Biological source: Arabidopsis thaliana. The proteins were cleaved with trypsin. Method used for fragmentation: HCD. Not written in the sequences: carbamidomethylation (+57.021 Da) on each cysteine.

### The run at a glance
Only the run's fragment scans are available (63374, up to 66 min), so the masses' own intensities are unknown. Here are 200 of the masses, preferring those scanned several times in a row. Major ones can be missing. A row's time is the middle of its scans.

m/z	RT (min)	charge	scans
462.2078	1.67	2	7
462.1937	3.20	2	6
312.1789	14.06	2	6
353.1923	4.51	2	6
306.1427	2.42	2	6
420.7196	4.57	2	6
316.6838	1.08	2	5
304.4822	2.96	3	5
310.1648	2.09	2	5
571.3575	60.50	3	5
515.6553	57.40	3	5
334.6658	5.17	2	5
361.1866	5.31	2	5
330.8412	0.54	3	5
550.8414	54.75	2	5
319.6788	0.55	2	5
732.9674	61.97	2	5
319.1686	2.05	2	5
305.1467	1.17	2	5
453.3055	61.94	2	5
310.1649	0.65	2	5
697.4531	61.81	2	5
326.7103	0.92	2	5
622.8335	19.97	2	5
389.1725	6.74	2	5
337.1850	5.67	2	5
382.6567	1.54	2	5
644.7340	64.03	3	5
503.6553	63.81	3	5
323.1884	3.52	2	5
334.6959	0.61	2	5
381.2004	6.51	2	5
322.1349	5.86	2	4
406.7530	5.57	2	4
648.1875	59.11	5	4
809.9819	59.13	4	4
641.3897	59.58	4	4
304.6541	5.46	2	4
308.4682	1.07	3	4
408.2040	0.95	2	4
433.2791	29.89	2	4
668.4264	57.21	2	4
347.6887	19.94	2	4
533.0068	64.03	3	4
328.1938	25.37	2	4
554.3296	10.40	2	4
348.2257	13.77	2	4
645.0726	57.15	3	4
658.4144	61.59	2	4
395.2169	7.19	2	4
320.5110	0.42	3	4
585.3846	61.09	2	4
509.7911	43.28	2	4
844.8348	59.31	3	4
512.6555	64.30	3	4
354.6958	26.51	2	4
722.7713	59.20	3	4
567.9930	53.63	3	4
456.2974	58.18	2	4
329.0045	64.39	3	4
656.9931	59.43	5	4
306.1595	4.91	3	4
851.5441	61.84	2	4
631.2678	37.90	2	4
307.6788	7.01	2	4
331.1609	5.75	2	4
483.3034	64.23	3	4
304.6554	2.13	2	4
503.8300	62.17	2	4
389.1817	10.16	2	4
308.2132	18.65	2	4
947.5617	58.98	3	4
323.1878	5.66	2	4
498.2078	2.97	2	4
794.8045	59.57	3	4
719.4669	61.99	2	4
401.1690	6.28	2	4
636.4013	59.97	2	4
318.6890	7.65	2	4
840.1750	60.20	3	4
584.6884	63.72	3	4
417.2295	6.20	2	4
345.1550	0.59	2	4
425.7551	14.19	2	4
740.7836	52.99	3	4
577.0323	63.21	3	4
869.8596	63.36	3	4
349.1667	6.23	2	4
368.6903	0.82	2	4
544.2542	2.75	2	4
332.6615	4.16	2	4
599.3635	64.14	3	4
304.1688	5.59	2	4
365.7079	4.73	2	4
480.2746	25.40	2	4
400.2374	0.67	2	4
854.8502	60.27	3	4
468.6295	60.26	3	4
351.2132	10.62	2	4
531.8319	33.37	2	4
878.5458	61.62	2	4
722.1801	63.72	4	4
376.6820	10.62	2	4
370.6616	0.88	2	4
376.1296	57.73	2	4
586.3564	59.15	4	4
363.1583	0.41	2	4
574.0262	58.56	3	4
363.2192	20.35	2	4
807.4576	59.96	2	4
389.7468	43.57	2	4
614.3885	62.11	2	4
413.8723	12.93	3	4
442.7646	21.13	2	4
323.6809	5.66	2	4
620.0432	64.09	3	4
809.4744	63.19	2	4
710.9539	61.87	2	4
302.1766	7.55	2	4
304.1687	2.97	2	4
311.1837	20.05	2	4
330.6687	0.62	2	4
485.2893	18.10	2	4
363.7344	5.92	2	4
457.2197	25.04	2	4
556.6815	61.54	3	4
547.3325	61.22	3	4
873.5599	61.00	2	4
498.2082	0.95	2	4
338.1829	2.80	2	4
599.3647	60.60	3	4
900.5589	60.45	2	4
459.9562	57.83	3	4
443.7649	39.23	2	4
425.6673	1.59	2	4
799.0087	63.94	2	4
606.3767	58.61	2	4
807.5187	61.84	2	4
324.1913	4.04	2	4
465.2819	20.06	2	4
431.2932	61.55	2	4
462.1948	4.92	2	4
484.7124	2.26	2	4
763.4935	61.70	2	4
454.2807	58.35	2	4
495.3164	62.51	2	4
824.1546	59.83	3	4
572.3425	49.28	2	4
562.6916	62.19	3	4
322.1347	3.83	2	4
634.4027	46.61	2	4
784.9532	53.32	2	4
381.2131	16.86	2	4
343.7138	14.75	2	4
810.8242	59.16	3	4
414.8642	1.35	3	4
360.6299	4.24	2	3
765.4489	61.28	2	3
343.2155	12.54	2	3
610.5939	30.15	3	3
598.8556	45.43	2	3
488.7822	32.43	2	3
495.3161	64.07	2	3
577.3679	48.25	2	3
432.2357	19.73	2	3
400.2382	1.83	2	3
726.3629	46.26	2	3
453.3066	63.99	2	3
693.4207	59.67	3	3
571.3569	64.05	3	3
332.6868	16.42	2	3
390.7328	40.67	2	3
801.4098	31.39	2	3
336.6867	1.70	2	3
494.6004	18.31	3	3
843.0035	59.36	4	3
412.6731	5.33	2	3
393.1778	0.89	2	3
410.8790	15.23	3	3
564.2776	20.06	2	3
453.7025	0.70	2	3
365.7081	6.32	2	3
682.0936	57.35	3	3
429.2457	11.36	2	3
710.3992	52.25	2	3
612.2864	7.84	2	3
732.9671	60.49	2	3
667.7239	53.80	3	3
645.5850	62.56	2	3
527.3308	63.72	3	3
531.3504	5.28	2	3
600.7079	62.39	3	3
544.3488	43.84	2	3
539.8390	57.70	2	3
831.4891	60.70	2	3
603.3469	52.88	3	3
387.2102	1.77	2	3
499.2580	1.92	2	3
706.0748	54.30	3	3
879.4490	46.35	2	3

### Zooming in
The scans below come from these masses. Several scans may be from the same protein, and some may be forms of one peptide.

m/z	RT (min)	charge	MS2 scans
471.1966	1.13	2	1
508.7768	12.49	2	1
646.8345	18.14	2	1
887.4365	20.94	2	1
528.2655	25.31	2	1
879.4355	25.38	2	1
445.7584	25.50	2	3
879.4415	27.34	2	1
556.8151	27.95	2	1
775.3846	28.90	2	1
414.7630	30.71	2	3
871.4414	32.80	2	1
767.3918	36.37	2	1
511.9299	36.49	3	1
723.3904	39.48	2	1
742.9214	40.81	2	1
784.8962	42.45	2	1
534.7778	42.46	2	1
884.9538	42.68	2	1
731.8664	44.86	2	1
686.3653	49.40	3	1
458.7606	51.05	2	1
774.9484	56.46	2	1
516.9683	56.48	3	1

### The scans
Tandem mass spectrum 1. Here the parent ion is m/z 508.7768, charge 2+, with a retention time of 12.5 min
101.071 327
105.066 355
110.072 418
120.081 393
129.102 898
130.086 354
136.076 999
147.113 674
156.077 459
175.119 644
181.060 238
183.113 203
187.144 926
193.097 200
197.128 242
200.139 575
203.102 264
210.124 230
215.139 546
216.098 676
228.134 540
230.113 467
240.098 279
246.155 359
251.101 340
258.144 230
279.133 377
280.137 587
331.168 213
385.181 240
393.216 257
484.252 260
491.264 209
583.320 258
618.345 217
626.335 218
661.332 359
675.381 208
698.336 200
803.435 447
Identified fragments:
imm. Q: 101.071
y1: 175.119
b2: 216.098
y2: 246.155
Top hit: SQALSNGIAR
Posterior probability: 25%
Alternatives: SGAANSIVAAR - 5%; other - 70%

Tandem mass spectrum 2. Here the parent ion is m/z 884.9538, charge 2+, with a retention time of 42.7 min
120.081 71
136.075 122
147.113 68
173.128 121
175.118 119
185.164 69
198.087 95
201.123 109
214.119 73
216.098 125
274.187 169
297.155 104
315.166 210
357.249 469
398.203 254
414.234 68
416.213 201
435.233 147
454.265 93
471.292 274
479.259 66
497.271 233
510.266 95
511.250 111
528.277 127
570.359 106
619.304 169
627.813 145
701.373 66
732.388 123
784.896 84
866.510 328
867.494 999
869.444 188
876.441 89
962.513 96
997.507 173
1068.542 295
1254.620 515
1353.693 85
Identified fragments:
a2: 173.128
y1: 175.118
internal NT-H2O: 198.087
b2: 201.123
internal NT: 216.098
y2: 274.187
b3-H2O: 297.155
b3: 315.166
b4-H2O: 398.203
b4: 416.213
b5-H2O: 497.271
y5: 619.304
y10^2+: 627.813
y6: 732.388
y13^2+: 784.896
y7: 869.444
precursor-NH3^2+: 876.441
y8: 997.507
y9: 1068.542
y10: 1254.620
y11: 1353.693
Top hit: SLNTVWAQHLSEEVR
Posterior probability: 99%
Alternatives: none

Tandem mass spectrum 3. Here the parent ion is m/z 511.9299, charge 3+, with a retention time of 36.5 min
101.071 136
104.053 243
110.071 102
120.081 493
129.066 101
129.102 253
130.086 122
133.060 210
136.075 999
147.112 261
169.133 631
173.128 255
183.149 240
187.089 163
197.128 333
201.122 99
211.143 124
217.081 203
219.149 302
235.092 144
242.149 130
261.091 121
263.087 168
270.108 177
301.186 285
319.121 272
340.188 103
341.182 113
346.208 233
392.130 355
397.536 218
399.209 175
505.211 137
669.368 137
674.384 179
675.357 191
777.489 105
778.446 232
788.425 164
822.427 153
Identified fragments:
imm. Q: 101.071
imm. M: 104.053
y1-H2O: 129.102
y1-NH3: 130.086
y1: 147.112
a2: 235.092
b2: 263.087
y3: 346.208
b3: 392.130
b4: 505.211
y7: 674.384
y8: 788.425
Top hit: MMEIQINGGTIAQK
Posterior probability: 99%
Alternatives: none

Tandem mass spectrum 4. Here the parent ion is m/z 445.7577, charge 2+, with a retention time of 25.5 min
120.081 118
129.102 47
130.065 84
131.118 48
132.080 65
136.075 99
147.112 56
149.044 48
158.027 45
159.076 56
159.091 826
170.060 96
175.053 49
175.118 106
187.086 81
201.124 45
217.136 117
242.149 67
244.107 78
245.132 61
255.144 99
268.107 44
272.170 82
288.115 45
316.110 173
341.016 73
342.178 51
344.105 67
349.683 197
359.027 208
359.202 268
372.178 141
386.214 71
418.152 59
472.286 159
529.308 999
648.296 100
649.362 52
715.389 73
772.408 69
Identified fragments:
imm. F: 120.081
y1-H2O: 129.102
y1: 147.112
b2: 242.149
y6: 649.362
Top hit: LQIFGANK
Posterior probability: 90%
Alternatives: none

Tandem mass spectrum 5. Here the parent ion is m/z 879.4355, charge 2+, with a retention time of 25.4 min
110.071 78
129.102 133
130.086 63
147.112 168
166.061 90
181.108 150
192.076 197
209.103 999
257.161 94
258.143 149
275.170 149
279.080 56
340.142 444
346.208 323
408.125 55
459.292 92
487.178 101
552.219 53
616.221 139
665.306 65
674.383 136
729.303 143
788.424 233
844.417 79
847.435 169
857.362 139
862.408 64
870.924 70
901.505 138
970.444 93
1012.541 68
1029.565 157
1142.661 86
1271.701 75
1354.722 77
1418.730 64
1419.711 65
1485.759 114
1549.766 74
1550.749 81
Against scan 3, the neutral mass is about 224.09 Da heavier. Shared peaks include that scan's y1, y3, y7 and y8. Shifted by that mass: scan 3's b2 to 487.178 (b4 here), b3 to 616.221 (b5 here), b4 to 729.303 (b6 here).
Identified fragments:
imm. H: 110.071
y1-H2O: 129.102
y1-NH3: 130.086
y1: 147.112
a2: 181.108
b2: 209.103
y2-H2O: 257.161
y2-NH3: 258.143
y2: 275.170
internal MM(+15.99): 279.080
b3: 340.142
y3: 346.208
internal MM(+15.99)E: 408.125
y4: 459.292
b4: 487.178
b5-CH4SO: 552.219
b5: 616.221
b6-CH4SO: 665.306
y7: 674.383
b6: 729.303
y8: 788.424
precursor-CH4SO^2+: 847.435
b7: 857.362
precursor-NH3^2+: 870.924
y9: 901.505
b8: 970.444
y10-NH3: 1012.541
y10: 1029.565
y12: 1271.701
y13-CH4SO: 1354.722
y13: 1418.730
y14-CH4SO: 1485.759
y14: 1549.766
Top hit: AHMM(+15.99)EIQINGGTIAQK
Posterior probability: 99%
Alternatives: none

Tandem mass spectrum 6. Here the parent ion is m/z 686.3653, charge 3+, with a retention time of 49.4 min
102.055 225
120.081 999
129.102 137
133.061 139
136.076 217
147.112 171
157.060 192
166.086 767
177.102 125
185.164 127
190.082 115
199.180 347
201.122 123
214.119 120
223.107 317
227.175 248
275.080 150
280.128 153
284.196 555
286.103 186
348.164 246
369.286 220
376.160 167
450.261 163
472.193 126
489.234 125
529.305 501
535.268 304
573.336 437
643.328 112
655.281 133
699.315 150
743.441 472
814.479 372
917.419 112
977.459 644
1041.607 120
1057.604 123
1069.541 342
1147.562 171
Identified fragments:
b2: 275.080
y5: 573.336
y7: 743.441
y8: 814.479
b9: 917.419
y10: 1041.607
Top hit: NCVQGSTAVVNLAGLPISTR
Posterior probability: 90%
Alternatives: none

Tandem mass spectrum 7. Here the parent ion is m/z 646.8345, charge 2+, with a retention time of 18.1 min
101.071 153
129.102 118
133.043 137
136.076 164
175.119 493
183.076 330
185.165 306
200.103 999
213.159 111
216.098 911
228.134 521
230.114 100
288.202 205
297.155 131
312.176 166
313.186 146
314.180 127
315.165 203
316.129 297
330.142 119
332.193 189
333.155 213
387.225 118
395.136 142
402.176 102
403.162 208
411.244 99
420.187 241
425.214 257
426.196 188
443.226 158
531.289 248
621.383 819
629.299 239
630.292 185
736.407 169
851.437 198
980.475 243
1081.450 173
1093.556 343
Identified fragments:
imm. Q: 101.071
y1: 175.119
b2-NH3: 183.076
b2: 200.103
y2: 312.176
b3: 313.186
y3: 411.244
y5: 621.383
y6: 736.407
y7: 851.437
y8: 980.475
y9: 1093.556
Top hit: AQLEDDPIVHR
Posterior probability: 99%
Alternatives: none

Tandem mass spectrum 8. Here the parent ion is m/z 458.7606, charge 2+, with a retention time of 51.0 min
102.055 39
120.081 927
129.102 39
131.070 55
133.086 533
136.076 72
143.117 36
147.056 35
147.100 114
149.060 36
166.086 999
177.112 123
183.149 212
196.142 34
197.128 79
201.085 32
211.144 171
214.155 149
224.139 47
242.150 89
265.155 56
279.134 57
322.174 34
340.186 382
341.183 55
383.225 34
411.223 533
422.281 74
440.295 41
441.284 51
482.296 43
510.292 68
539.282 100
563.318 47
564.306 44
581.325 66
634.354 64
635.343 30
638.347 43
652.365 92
Identified fragments:
imm. E: 102.055
imm. F: 120.081
y1: 166.086
internal IP-CO: 183.149
internal EA: 201.085
internal IP: 211.144
a2: 214.155
b2-H2O: 224.139
b2: 242.150
y2: 265.155
b3-NH3: 322.174
internal PIE: 340.186
internal PIEA: 411.223
internal PIEAV: 510.292
b5-H2O: 563.318
b5-NH3: 564.306
b5: 581.325
b6-H2O: 634.354
b6-NH3: 635.343
b6: 652.365
Top hit: QIPIEAVF
Posterior probability: 98%
Alternatives: none

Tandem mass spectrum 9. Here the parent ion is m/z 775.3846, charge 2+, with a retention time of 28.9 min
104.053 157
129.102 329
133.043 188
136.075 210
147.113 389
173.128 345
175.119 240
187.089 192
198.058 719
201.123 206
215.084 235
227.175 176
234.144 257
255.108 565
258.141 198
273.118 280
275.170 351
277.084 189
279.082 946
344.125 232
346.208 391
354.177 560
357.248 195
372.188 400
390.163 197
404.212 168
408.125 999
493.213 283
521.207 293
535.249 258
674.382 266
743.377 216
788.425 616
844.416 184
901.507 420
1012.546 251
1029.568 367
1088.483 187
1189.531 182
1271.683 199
Identified fragments:
imm. M: 104.053
y1-H2O: 129.102
y1: 147.113
b2-CH4SO: 215.084
y2-NH3: 258.141
y2: 275.170
b2: 279.082
b3-CH4SO: 344.125
y3: 346.208
b3: 408.125
a4: 493.213
b4: 521.207
y7: 674.382
y8: 788.425
y9: 901.507
y10-NH3: 1012.546
y10: 1029.568
y12: 1271.683
Top hit: M(+15.99)MEIQINGGTIAQK
Posterior probability: 45%
Alternatives: MM(+15.99)EIQINGGTIAQK - 45%

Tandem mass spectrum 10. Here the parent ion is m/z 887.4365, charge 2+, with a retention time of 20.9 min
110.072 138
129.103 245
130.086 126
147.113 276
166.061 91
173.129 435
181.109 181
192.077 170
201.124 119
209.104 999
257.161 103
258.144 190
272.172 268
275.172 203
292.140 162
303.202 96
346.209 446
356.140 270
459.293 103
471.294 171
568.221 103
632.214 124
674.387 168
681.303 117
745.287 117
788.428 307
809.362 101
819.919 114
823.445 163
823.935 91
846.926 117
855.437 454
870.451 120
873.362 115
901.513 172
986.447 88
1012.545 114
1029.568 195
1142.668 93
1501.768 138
Compared with scan 5, this peptide measures about 16.00 Da heavier. The peaks in common include that scan's y1, y2, y3, y4, y7, y8, y9 and y10. Moved by the same mass: scan 5's b3 to 356.140, b5 to 632.214, b7 to 873.362, b8 to 986.447.
Identified fragments:
imm. H: 110.072
y1-H2O: 129.103
y1-NH3: 130.086
y1: 147.113
a2: 181.109
b2: 209.104
y2-H2O: 257.161
y2-NH3: 258.144
y2: 275.172
b3-CH4SO: 292.140
y3: 346.209
b3: 356.140
y4: 459.293
b5-CH4SO: 568.221
b5: 632.214
y7: 674.387
b6-CH4SO: 681.303
y8: 788.428
b7-CH4SO: 809.362
precursor-CH4SO^2+: 855.437
b7: 873.362
y9: 901.513
b8: 986.447
y10-NH3: 1012.545
y10: 1029.568
y14-CH4SO: 1501.768
Top hit: AHM(+15.99)M(+15.99)EIQINGGTIAQK
Posterior probability: 99%
Alternatives: none

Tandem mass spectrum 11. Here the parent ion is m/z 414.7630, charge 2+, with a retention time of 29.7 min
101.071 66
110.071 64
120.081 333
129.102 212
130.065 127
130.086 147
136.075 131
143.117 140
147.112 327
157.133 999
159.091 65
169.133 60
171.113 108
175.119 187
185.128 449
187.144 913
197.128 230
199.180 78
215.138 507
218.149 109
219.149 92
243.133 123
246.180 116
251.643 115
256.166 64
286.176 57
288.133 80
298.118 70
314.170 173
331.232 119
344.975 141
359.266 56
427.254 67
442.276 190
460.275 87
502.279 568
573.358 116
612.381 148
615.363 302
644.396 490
Identified fragments:
y1-H2O: 129.102
y1-NH3: 130.086
y1: 147.112
a2: 157.133
b2: 185.128
y2: 218.149
b3: 256.166
internal ALE: 314.170
y3: 331.232
internal LALE: 427.254
y4: 460.275
y5: 573.358
y6: 644.396
Top hit: ALALELAK
Posterior probability: 99%
Alternatives: none

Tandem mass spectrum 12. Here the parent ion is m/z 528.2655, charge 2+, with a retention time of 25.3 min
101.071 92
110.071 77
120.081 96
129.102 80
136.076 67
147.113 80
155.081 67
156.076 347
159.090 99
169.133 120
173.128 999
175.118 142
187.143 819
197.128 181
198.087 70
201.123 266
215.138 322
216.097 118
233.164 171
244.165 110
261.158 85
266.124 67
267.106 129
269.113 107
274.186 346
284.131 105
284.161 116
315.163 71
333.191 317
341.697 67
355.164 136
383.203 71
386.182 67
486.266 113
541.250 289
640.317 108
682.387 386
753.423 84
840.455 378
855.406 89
Against scan 2, this peptide measures about 713.38 Da lighter. Shared peaks include scan 2's b2 and b3. Moved by the same mass: scan 2's y8 to 284.131 (y2 here), y10 to 541.250 (y4 here), y11 to 640.317 (y5 here).
Identified fragments:
imm. Q: 101.071
imm. H: 110.071
y1: 156.076
imm. W: 159.090
a2: 173.128
b2: 201.123
y2-H2O: 266.124
y2-NH3: 267.106
y2: 284.131
b3: 315.163
internal WAQ: 386.182
y4: 541.250
y5: 640.317
y7: 855.406
Top hit: SLNTVWAQH
Posterior probability: 99%
Alternatives: none

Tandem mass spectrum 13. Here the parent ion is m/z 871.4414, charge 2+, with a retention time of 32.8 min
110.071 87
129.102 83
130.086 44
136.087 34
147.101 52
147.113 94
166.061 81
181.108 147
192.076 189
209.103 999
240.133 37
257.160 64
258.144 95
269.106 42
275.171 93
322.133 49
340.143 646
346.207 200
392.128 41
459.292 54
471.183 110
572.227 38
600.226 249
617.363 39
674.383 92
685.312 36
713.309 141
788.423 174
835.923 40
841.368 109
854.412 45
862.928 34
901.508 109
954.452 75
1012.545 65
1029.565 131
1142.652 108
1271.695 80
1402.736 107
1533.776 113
Against scan 5, this peptide measures about 15.99 Da lighter. The peaks in common include scan 5's y2, y3, y4, y7, y8, y9, y10 and y12. Shifted by that mass: that scan's b4 to 471.183, b5 to 600.226, b6 to 713.309, b7 to 841.368, b8 to 954.452.
Identified fragments:
imm. H: 110.071
y1-H2O: 129.102
y1-NH3: 130.086
y1: 147.113
a2: 181.108
b2: 209.103
y2-H2O: 257.160
y2-NH3: 258.144
internal HM: 269.106
y2: 275.171
b3-H2O: 322.133
b3: 340.143
y3: 346.207
internal MME: 392.128
y4: 459.292
b4: 471.183
a5: 572.227
b5: 600.226
y6: 617.363
y7: 674.383
a6: 685.312
b6: 713.309
y8: 788.423
y15^2+: 835.923
b7: 841.368
precursor-NH3^2+: 862.928
y9: 901.508
b8: 954.452
y10-NH3: 1012.545
y10: 1029.565
y11: 1142.652
y12: 1271.695
y13: 1402.736
y14: 1533.776
Top hit: AHMMEIQINGGTIAQK
Posterior probability: 99%
Alternatives: none

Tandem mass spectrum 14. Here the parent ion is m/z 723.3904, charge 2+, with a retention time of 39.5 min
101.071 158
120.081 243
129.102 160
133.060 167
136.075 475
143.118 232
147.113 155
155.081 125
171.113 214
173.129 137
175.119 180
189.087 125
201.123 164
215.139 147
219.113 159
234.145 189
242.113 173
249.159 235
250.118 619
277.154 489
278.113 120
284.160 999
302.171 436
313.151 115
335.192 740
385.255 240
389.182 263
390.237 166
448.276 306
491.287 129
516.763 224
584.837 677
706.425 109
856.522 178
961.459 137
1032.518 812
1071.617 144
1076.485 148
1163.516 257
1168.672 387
Identified fragments:
imm. Y: 136.075
y1: 175.119
internal PGS: 242.113
a2: 250.118
b2: 278.113
internal PGSA: 313.151
y3: 385.255
y12^2+: 584.837
y8: 856.522
y11: 1071.617
y12: 1168.672
Top hit: NYPGSASSALLPIR
Posterior probability: 90%
Alternatives: none

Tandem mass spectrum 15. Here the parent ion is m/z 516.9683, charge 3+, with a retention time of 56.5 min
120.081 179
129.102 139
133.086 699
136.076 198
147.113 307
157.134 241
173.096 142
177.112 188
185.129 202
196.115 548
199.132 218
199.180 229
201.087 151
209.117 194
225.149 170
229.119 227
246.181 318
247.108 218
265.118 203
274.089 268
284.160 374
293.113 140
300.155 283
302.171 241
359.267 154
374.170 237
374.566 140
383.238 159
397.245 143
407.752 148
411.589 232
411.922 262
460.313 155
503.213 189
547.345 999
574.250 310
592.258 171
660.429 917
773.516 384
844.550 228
Identified fragments:
y1-H2O: 129.102
imm. Y: 136.076
y1: 147.113
internal AL-CO: 157.134
internal AL: 185.129
internal EA: 201.087
internal VE: 229.119
y2: 246.181
a2: 265.118
internal LST-H2O: 284.160
b2: 293.113
internal VEA: 300.155
internal LST: 302.171
y3: 359.267
b3-H2O: 374.170
y4: 460.313
b4-H2O: 503.213
y5: 547.345
b5-H2O: 574.250
b5: 592.258
y6: 660.429
y7: 773.516
y8: 844.550
Top hit: EYVEALALLSTLVK
Posterior probability: 99%
Alternatives: none

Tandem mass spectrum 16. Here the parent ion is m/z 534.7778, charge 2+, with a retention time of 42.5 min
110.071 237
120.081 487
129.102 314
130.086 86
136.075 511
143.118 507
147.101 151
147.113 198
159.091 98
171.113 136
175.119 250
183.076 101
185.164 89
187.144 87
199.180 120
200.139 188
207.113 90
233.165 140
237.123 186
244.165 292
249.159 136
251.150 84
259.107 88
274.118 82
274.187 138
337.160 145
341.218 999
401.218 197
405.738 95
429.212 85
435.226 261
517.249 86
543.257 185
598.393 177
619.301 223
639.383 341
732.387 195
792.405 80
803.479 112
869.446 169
Against scan 2, the neutral mass is about 700.35 Da lighter. Shared peaks include scan 2's y1, y2, y5, y6 and y7.
Identified fragments:
imm. H: 110.071
y1: 175.119
b2-NH3: 183.076
y2: 274.187
b3: 337.160
y7^2+: 435.226
y5: 619.301
y6: 732.387
y7: 869.446
Top hit: AQHLSEEVR
Posterior probability: 99%
Alternatives: none

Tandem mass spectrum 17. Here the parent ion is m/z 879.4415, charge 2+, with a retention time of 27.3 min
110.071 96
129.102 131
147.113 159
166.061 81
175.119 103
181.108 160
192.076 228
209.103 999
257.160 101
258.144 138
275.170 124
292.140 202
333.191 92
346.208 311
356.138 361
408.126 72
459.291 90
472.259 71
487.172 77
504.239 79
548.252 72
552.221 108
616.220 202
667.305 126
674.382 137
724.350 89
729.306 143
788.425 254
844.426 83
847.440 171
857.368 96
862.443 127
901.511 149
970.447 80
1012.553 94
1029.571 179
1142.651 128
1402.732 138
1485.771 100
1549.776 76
Same precursor as scan 5, but 2 min later. A modification may sit on another residue here, which would move the fragments between the two sites. Shared peaks include that scan's y2, y3, y4, y7, y8, y9, y10 and y14.
Identified fragments:
imm. H: 110.071
y1-H2O: 129.102
y1: 147.113
a2: 181.108
b2: 209.103
y2-H2O: 257.160
y2-NH3: 258.144
y2: 275.170
b3-CH4SO: 292.140
y3: 346.208
b3: 356.138
internal M(+15.99)ME: 408.126
y4: 459.291
b5-CH4SO: 552.221
b5: 616.220
y7: 674.382
b6: 729.306
y8: 788.425
precursor-CH4SO^2+: 847.440
b7: 857.368
y9: 901.511
b8: 970.447
y10: 1029.571
y11: 1142.651
y13: 1402.732
y14-CH4SO: 1485.771
y14: 1549.776
Top hit: AHM(+15.99)MEIQINGGTIAQK
Posterior probability: 99%
Alternatives: none

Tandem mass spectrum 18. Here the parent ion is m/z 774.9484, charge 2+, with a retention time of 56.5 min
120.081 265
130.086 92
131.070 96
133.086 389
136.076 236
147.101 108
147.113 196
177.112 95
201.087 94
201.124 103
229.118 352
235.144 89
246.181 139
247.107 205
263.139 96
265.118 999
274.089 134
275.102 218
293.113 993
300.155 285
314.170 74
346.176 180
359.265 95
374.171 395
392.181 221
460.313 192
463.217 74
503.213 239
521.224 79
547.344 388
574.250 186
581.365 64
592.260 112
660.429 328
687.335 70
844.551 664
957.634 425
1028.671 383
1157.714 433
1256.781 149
The same neutral mass as scan 15, at another charge and at about the same time. The peaks in common include scan 15's b5, y1, y2, y3, y4, y5, y6 and y8.
Identified fragments:
y1-NH3: 130.086
imm. Y: 136.076
y1: 147.113
internal EA: 201.087
internal LS: 201.124
internal VE: 229.118
internal YV-CO: 235.144
y2: 246.181
internal YV: 263.139
a2: 265.118
b2-H2O: 275.102
b2: 293.113
internal VEA: 300.155
internal EAL: 314.170
y3: 359.265
b3-H2O: 374.171
b3: 392.181
y4: 460.313
internal YVEA: 463.217
b4-H2O: 503.213
b4: 521.224
y5: 547.344
b5-H2O: 574.250
b5: 592.260
y6: 660.429
b6-H2O: 687.335
y8: 844.551
y9: 957.634
y10: 1028.671
y11: 1157.714
y12: 1256.781
Top hit: EYVEALALLSTLVK
Posterior probability: 99%
Alternatives: none

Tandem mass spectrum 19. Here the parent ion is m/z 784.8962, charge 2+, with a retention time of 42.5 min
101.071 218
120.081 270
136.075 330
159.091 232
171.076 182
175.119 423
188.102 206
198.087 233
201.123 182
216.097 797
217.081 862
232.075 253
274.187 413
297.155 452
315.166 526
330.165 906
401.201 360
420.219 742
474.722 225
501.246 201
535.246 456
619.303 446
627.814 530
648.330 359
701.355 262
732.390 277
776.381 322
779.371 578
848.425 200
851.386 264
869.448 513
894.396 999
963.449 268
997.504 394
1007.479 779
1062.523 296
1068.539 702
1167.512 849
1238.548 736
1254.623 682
Relative to scan 2, the neutral mass is about 200.12 Da lighter. Recurring here: that scan's y2, y5, y6, y7, y8, y9, y10 and y10^2+. Shifted by that mass: that scan's b4 to 216.097 (b2 here).
Identified fragments:
imm. Q: 101.071
imm. W: 159.091
y1: 175.119
a2: 188.102
b2-H2O: 198.087
internal TV: 201.123
b2: 216.097
internal SE: 217.081
y2: 274.187
b3-H2O: 297.155
b3: 315.166
internal LSE: 330.165
b4: 501.246
y5: 619.303
y10^2+: 627.814
y6: 732.390
precursor-NH3^2+: 776.381
y7: 869.448
y8: 997.504
y9: 1068.539
y10: 1254.623
Top hit: NTVWAQHLSEEVR
Posterior probability: 99%
Alternatives: none

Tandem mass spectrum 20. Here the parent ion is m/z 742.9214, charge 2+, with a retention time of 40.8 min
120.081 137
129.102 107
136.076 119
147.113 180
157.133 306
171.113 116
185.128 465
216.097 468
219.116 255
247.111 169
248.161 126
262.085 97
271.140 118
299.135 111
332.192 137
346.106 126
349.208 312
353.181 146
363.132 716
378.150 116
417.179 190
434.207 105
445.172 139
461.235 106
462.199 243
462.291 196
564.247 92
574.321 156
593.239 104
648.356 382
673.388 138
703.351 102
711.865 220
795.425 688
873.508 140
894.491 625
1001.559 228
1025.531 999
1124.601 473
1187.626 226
Identified fragments:
y1-H2O: 129.102
y1: 147.113
a2: 157.133
b2: 185.128
y3: 332.192
y4: 461.235
y5: 574.321
y6: 673.388
y8: 873.508
y10: 1001.559
y12: 1187.626
Top hit: ALLGEGATVVLEGQK
Posterior probability: 99%
Alternatives: none
Likely interfering peptide: TNM(+15.99)VMVFGEITTK (2+, m/z 743.87): b2 216.097, y2 248.161, y3 349.208, b3 363.132, b4 462.199, y4 462.291, b5 593.239, y6 648.356, y7 795.425, y8 894.491, y9 1025.531, y10 1124.601

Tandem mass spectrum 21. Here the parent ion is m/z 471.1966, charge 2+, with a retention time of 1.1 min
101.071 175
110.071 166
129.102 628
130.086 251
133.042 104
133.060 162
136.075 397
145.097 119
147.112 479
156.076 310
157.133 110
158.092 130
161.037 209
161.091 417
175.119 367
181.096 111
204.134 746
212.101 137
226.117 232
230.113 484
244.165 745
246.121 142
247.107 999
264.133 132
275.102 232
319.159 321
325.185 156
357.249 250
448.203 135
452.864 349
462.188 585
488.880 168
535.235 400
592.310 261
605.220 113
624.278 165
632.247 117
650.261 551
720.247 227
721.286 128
Identified fragments:
a1: 101.071
y1-H2O: 129.102
y1-NH3: 130.086
imm. Y: 136.075
y1: 147.112
y2: 204.134
a2: 264.133
b2-NH3: 275.102
y3: 319.159
y4: 448.203
precursor-H2O^2+: 462.188
y5: 535.235
b5-H2O: 605.220
y6-H2O: 632.247
y6: 650.261
b6-H2O: 720.247
Top hit: QYDSEDGK
Posterior probability: 99%
Alternatives: none

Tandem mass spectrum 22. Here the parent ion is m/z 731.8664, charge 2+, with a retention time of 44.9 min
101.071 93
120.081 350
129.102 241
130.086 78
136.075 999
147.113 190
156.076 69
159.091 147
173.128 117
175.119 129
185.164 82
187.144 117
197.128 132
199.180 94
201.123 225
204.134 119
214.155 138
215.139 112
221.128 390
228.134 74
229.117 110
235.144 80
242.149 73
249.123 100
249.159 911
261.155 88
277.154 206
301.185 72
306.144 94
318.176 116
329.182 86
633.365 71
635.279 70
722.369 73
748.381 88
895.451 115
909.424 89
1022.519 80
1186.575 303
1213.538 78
Identified fragments:
imm. F: 120.081
y1-H2O: 129.102
y1-NH3: 130.086
imm. Y: 136.075
y1: 147.113
internal IS-CO: 173.128
internal TI-CO: 187.144
internal TI-H2O: 197.128
internal IS: 201.123
internal TI: 215.139
a2: 249.159
y2: 261.155
b2: 277.154
y3: 318.176
y7: 748.381
y8: 895.451
y11: 1186.575
Top hit: YISGFFDTTIGNK
Posterior probability: 99%
Alternatives: none

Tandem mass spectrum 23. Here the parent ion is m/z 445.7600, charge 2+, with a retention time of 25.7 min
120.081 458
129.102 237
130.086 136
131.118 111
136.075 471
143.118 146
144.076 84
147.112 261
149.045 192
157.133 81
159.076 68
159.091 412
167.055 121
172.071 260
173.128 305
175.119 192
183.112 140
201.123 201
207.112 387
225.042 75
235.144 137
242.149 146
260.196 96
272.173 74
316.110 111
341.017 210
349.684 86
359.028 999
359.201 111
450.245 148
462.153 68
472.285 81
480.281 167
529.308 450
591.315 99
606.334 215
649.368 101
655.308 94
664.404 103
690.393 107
Same precursor as scan 4 and at about the same time. Recurring here: that scan's b2, y1 and y6.
Identified fragments:
imm. F: 120.081
y1-H2O: 129.102
y1-NH3: 130.086
y1: 147.112
b2: 242.149
y6: 649.368
Top hit: LQIFGANK
Posterior probability: 80%
Alternatives: other - 20%

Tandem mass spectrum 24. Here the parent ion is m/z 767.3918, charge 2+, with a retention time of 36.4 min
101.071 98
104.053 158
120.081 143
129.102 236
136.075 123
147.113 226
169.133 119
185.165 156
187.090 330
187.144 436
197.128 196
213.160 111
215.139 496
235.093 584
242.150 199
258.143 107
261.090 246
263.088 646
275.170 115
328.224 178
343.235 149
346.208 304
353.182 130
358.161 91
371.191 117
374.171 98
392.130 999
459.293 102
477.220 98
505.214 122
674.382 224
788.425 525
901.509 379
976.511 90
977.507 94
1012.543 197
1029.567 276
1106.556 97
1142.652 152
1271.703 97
The same neutral mass as scan 3, in a different charge state and at about the same time. The peaks in common include scan 3's b2, b3, b4, y1, y3, y7 and y8.
Identified fragments:
imm. Q: 101.071
imm. M: 104.053
y1-H2O: 129.102
y1: 147.113
internal TI-CO: 187.144
internal TI-H2O: 197.128
internal TI: 215.139
a2: 235.093
internal IQ: 242.150
y2-NH3: 258.143
internal ME: 261.090
b2: 263.088
y2: 275.170
y3: 346.208
internal EIQ-H2O: 353.182
internal EIQ: 371.191
internal MEI: 374.171
b3: 392.130
y4: 459.293
a4: 477.220
b4: 505.214
y7: 674.382
y8: 788.425
y9: 901.509
y10-NH3: 1012.543
y10: 1029.567
y11: 1142.652
y12: 1271.703
Top hit: MMEIQINGGTIAQK
Posterior probability: 99%
Alternatives: none

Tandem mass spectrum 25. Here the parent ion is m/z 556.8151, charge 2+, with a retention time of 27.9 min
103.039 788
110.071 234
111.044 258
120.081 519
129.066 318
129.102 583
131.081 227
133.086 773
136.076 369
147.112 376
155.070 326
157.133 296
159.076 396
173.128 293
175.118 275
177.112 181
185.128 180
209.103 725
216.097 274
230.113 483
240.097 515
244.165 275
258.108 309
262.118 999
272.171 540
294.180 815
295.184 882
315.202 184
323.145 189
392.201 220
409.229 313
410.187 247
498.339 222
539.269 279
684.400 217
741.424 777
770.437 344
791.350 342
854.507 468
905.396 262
Identified fragments:
y1: 175.118
a2: 230.113
b2-H2O: 240.097
b2: 258.108
y2: 272.171
y4: 498.339
y6: 684.400
y7: 741.424
y8: 854.507
Top hit: EQLGGEIIPR picked at isotope +1
Posterior probability: 90%
Alternatives: none

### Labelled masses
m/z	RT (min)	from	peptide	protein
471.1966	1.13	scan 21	QYDSEDGK	ARP1
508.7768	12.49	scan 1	SQALSNGIAR (only a guess)	-
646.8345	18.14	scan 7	AQLEDDPIVHR	RPN6
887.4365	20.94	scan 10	AHM(+15.99)M(+15.99)EIQINGGTIAQK	ARP1
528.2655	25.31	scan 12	SLNTVWAQH	ARP1
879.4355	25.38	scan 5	AHMM(+15.99)EIQINGGTIAQK	ARP1
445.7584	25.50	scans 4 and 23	LQIFGANK	AHA6
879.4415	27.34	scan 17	AHM(+15.99)MEIQINGGTIAQK	ARP1
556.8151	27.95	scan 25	EQLGGEIIPR picked at isotope +1	DDB1A
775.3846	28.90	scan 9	M(+15.99)MEIQINGGTIAQK (site uncertain)	ARP1
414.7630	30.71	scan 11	ALALELAK	At1g10310
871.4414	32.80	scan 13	AHMMEIQINGGTIAQK	ARP1
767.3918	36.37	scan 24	MMEIQINGGTIAQK	ARP1
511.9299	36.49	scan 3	MMEIQINGGTIAQK	ARP1
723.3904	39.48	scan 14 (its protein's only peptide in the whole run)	NYPGSASSALLPIR	GLOX1 (rests on one peptide)
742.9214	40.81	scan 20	ALLGEGATVVLEGQK	GC1
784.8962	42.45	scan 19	NTVWAQHLSEEVR	ARP1
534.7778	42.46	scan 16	AQHLSEEVR	ARP1
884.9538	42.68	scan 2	SLNTVWAQHLSEEVR	ARP1
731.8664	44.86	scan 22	YISGFFDTTIGNK	At5g53850
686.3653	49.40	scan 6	NCVQGSTAVVNLAGLPISTR	GC1
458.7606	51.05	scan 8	QIPIEAVF	ARP1
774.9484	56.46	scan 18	EYVEALALLSTLVK	RPN6
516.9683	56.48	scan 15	EYVEALALLSTLVK	RPN6

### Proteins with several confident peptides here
- Scans 2, 3, 5, 8, 9, 10, 12, 13, 16, 17, 19, 21 and 24: 8 peptides of Large ribosomal subunit protein uL3z (ARP1, P17094). These scans cover residues 101-115, 136-143, 179-194 and 205-212 of its 389 residues.
- Scans 6 and 20: 2 peptides of Epimerase family protein SDR39U1 homolog, chloroplastic (GC1, Q9SJU9). These scans cover residues 104-123 and 306-320 of its 347 residues.
- Scans 7, 15 and 18: 2 peptides of 26S proteasome non-ATPase regulatory subunit 11 homolog (RPN6, Q9LP45). These scans cover residues 139-152 and 307-317 of its 419 residues.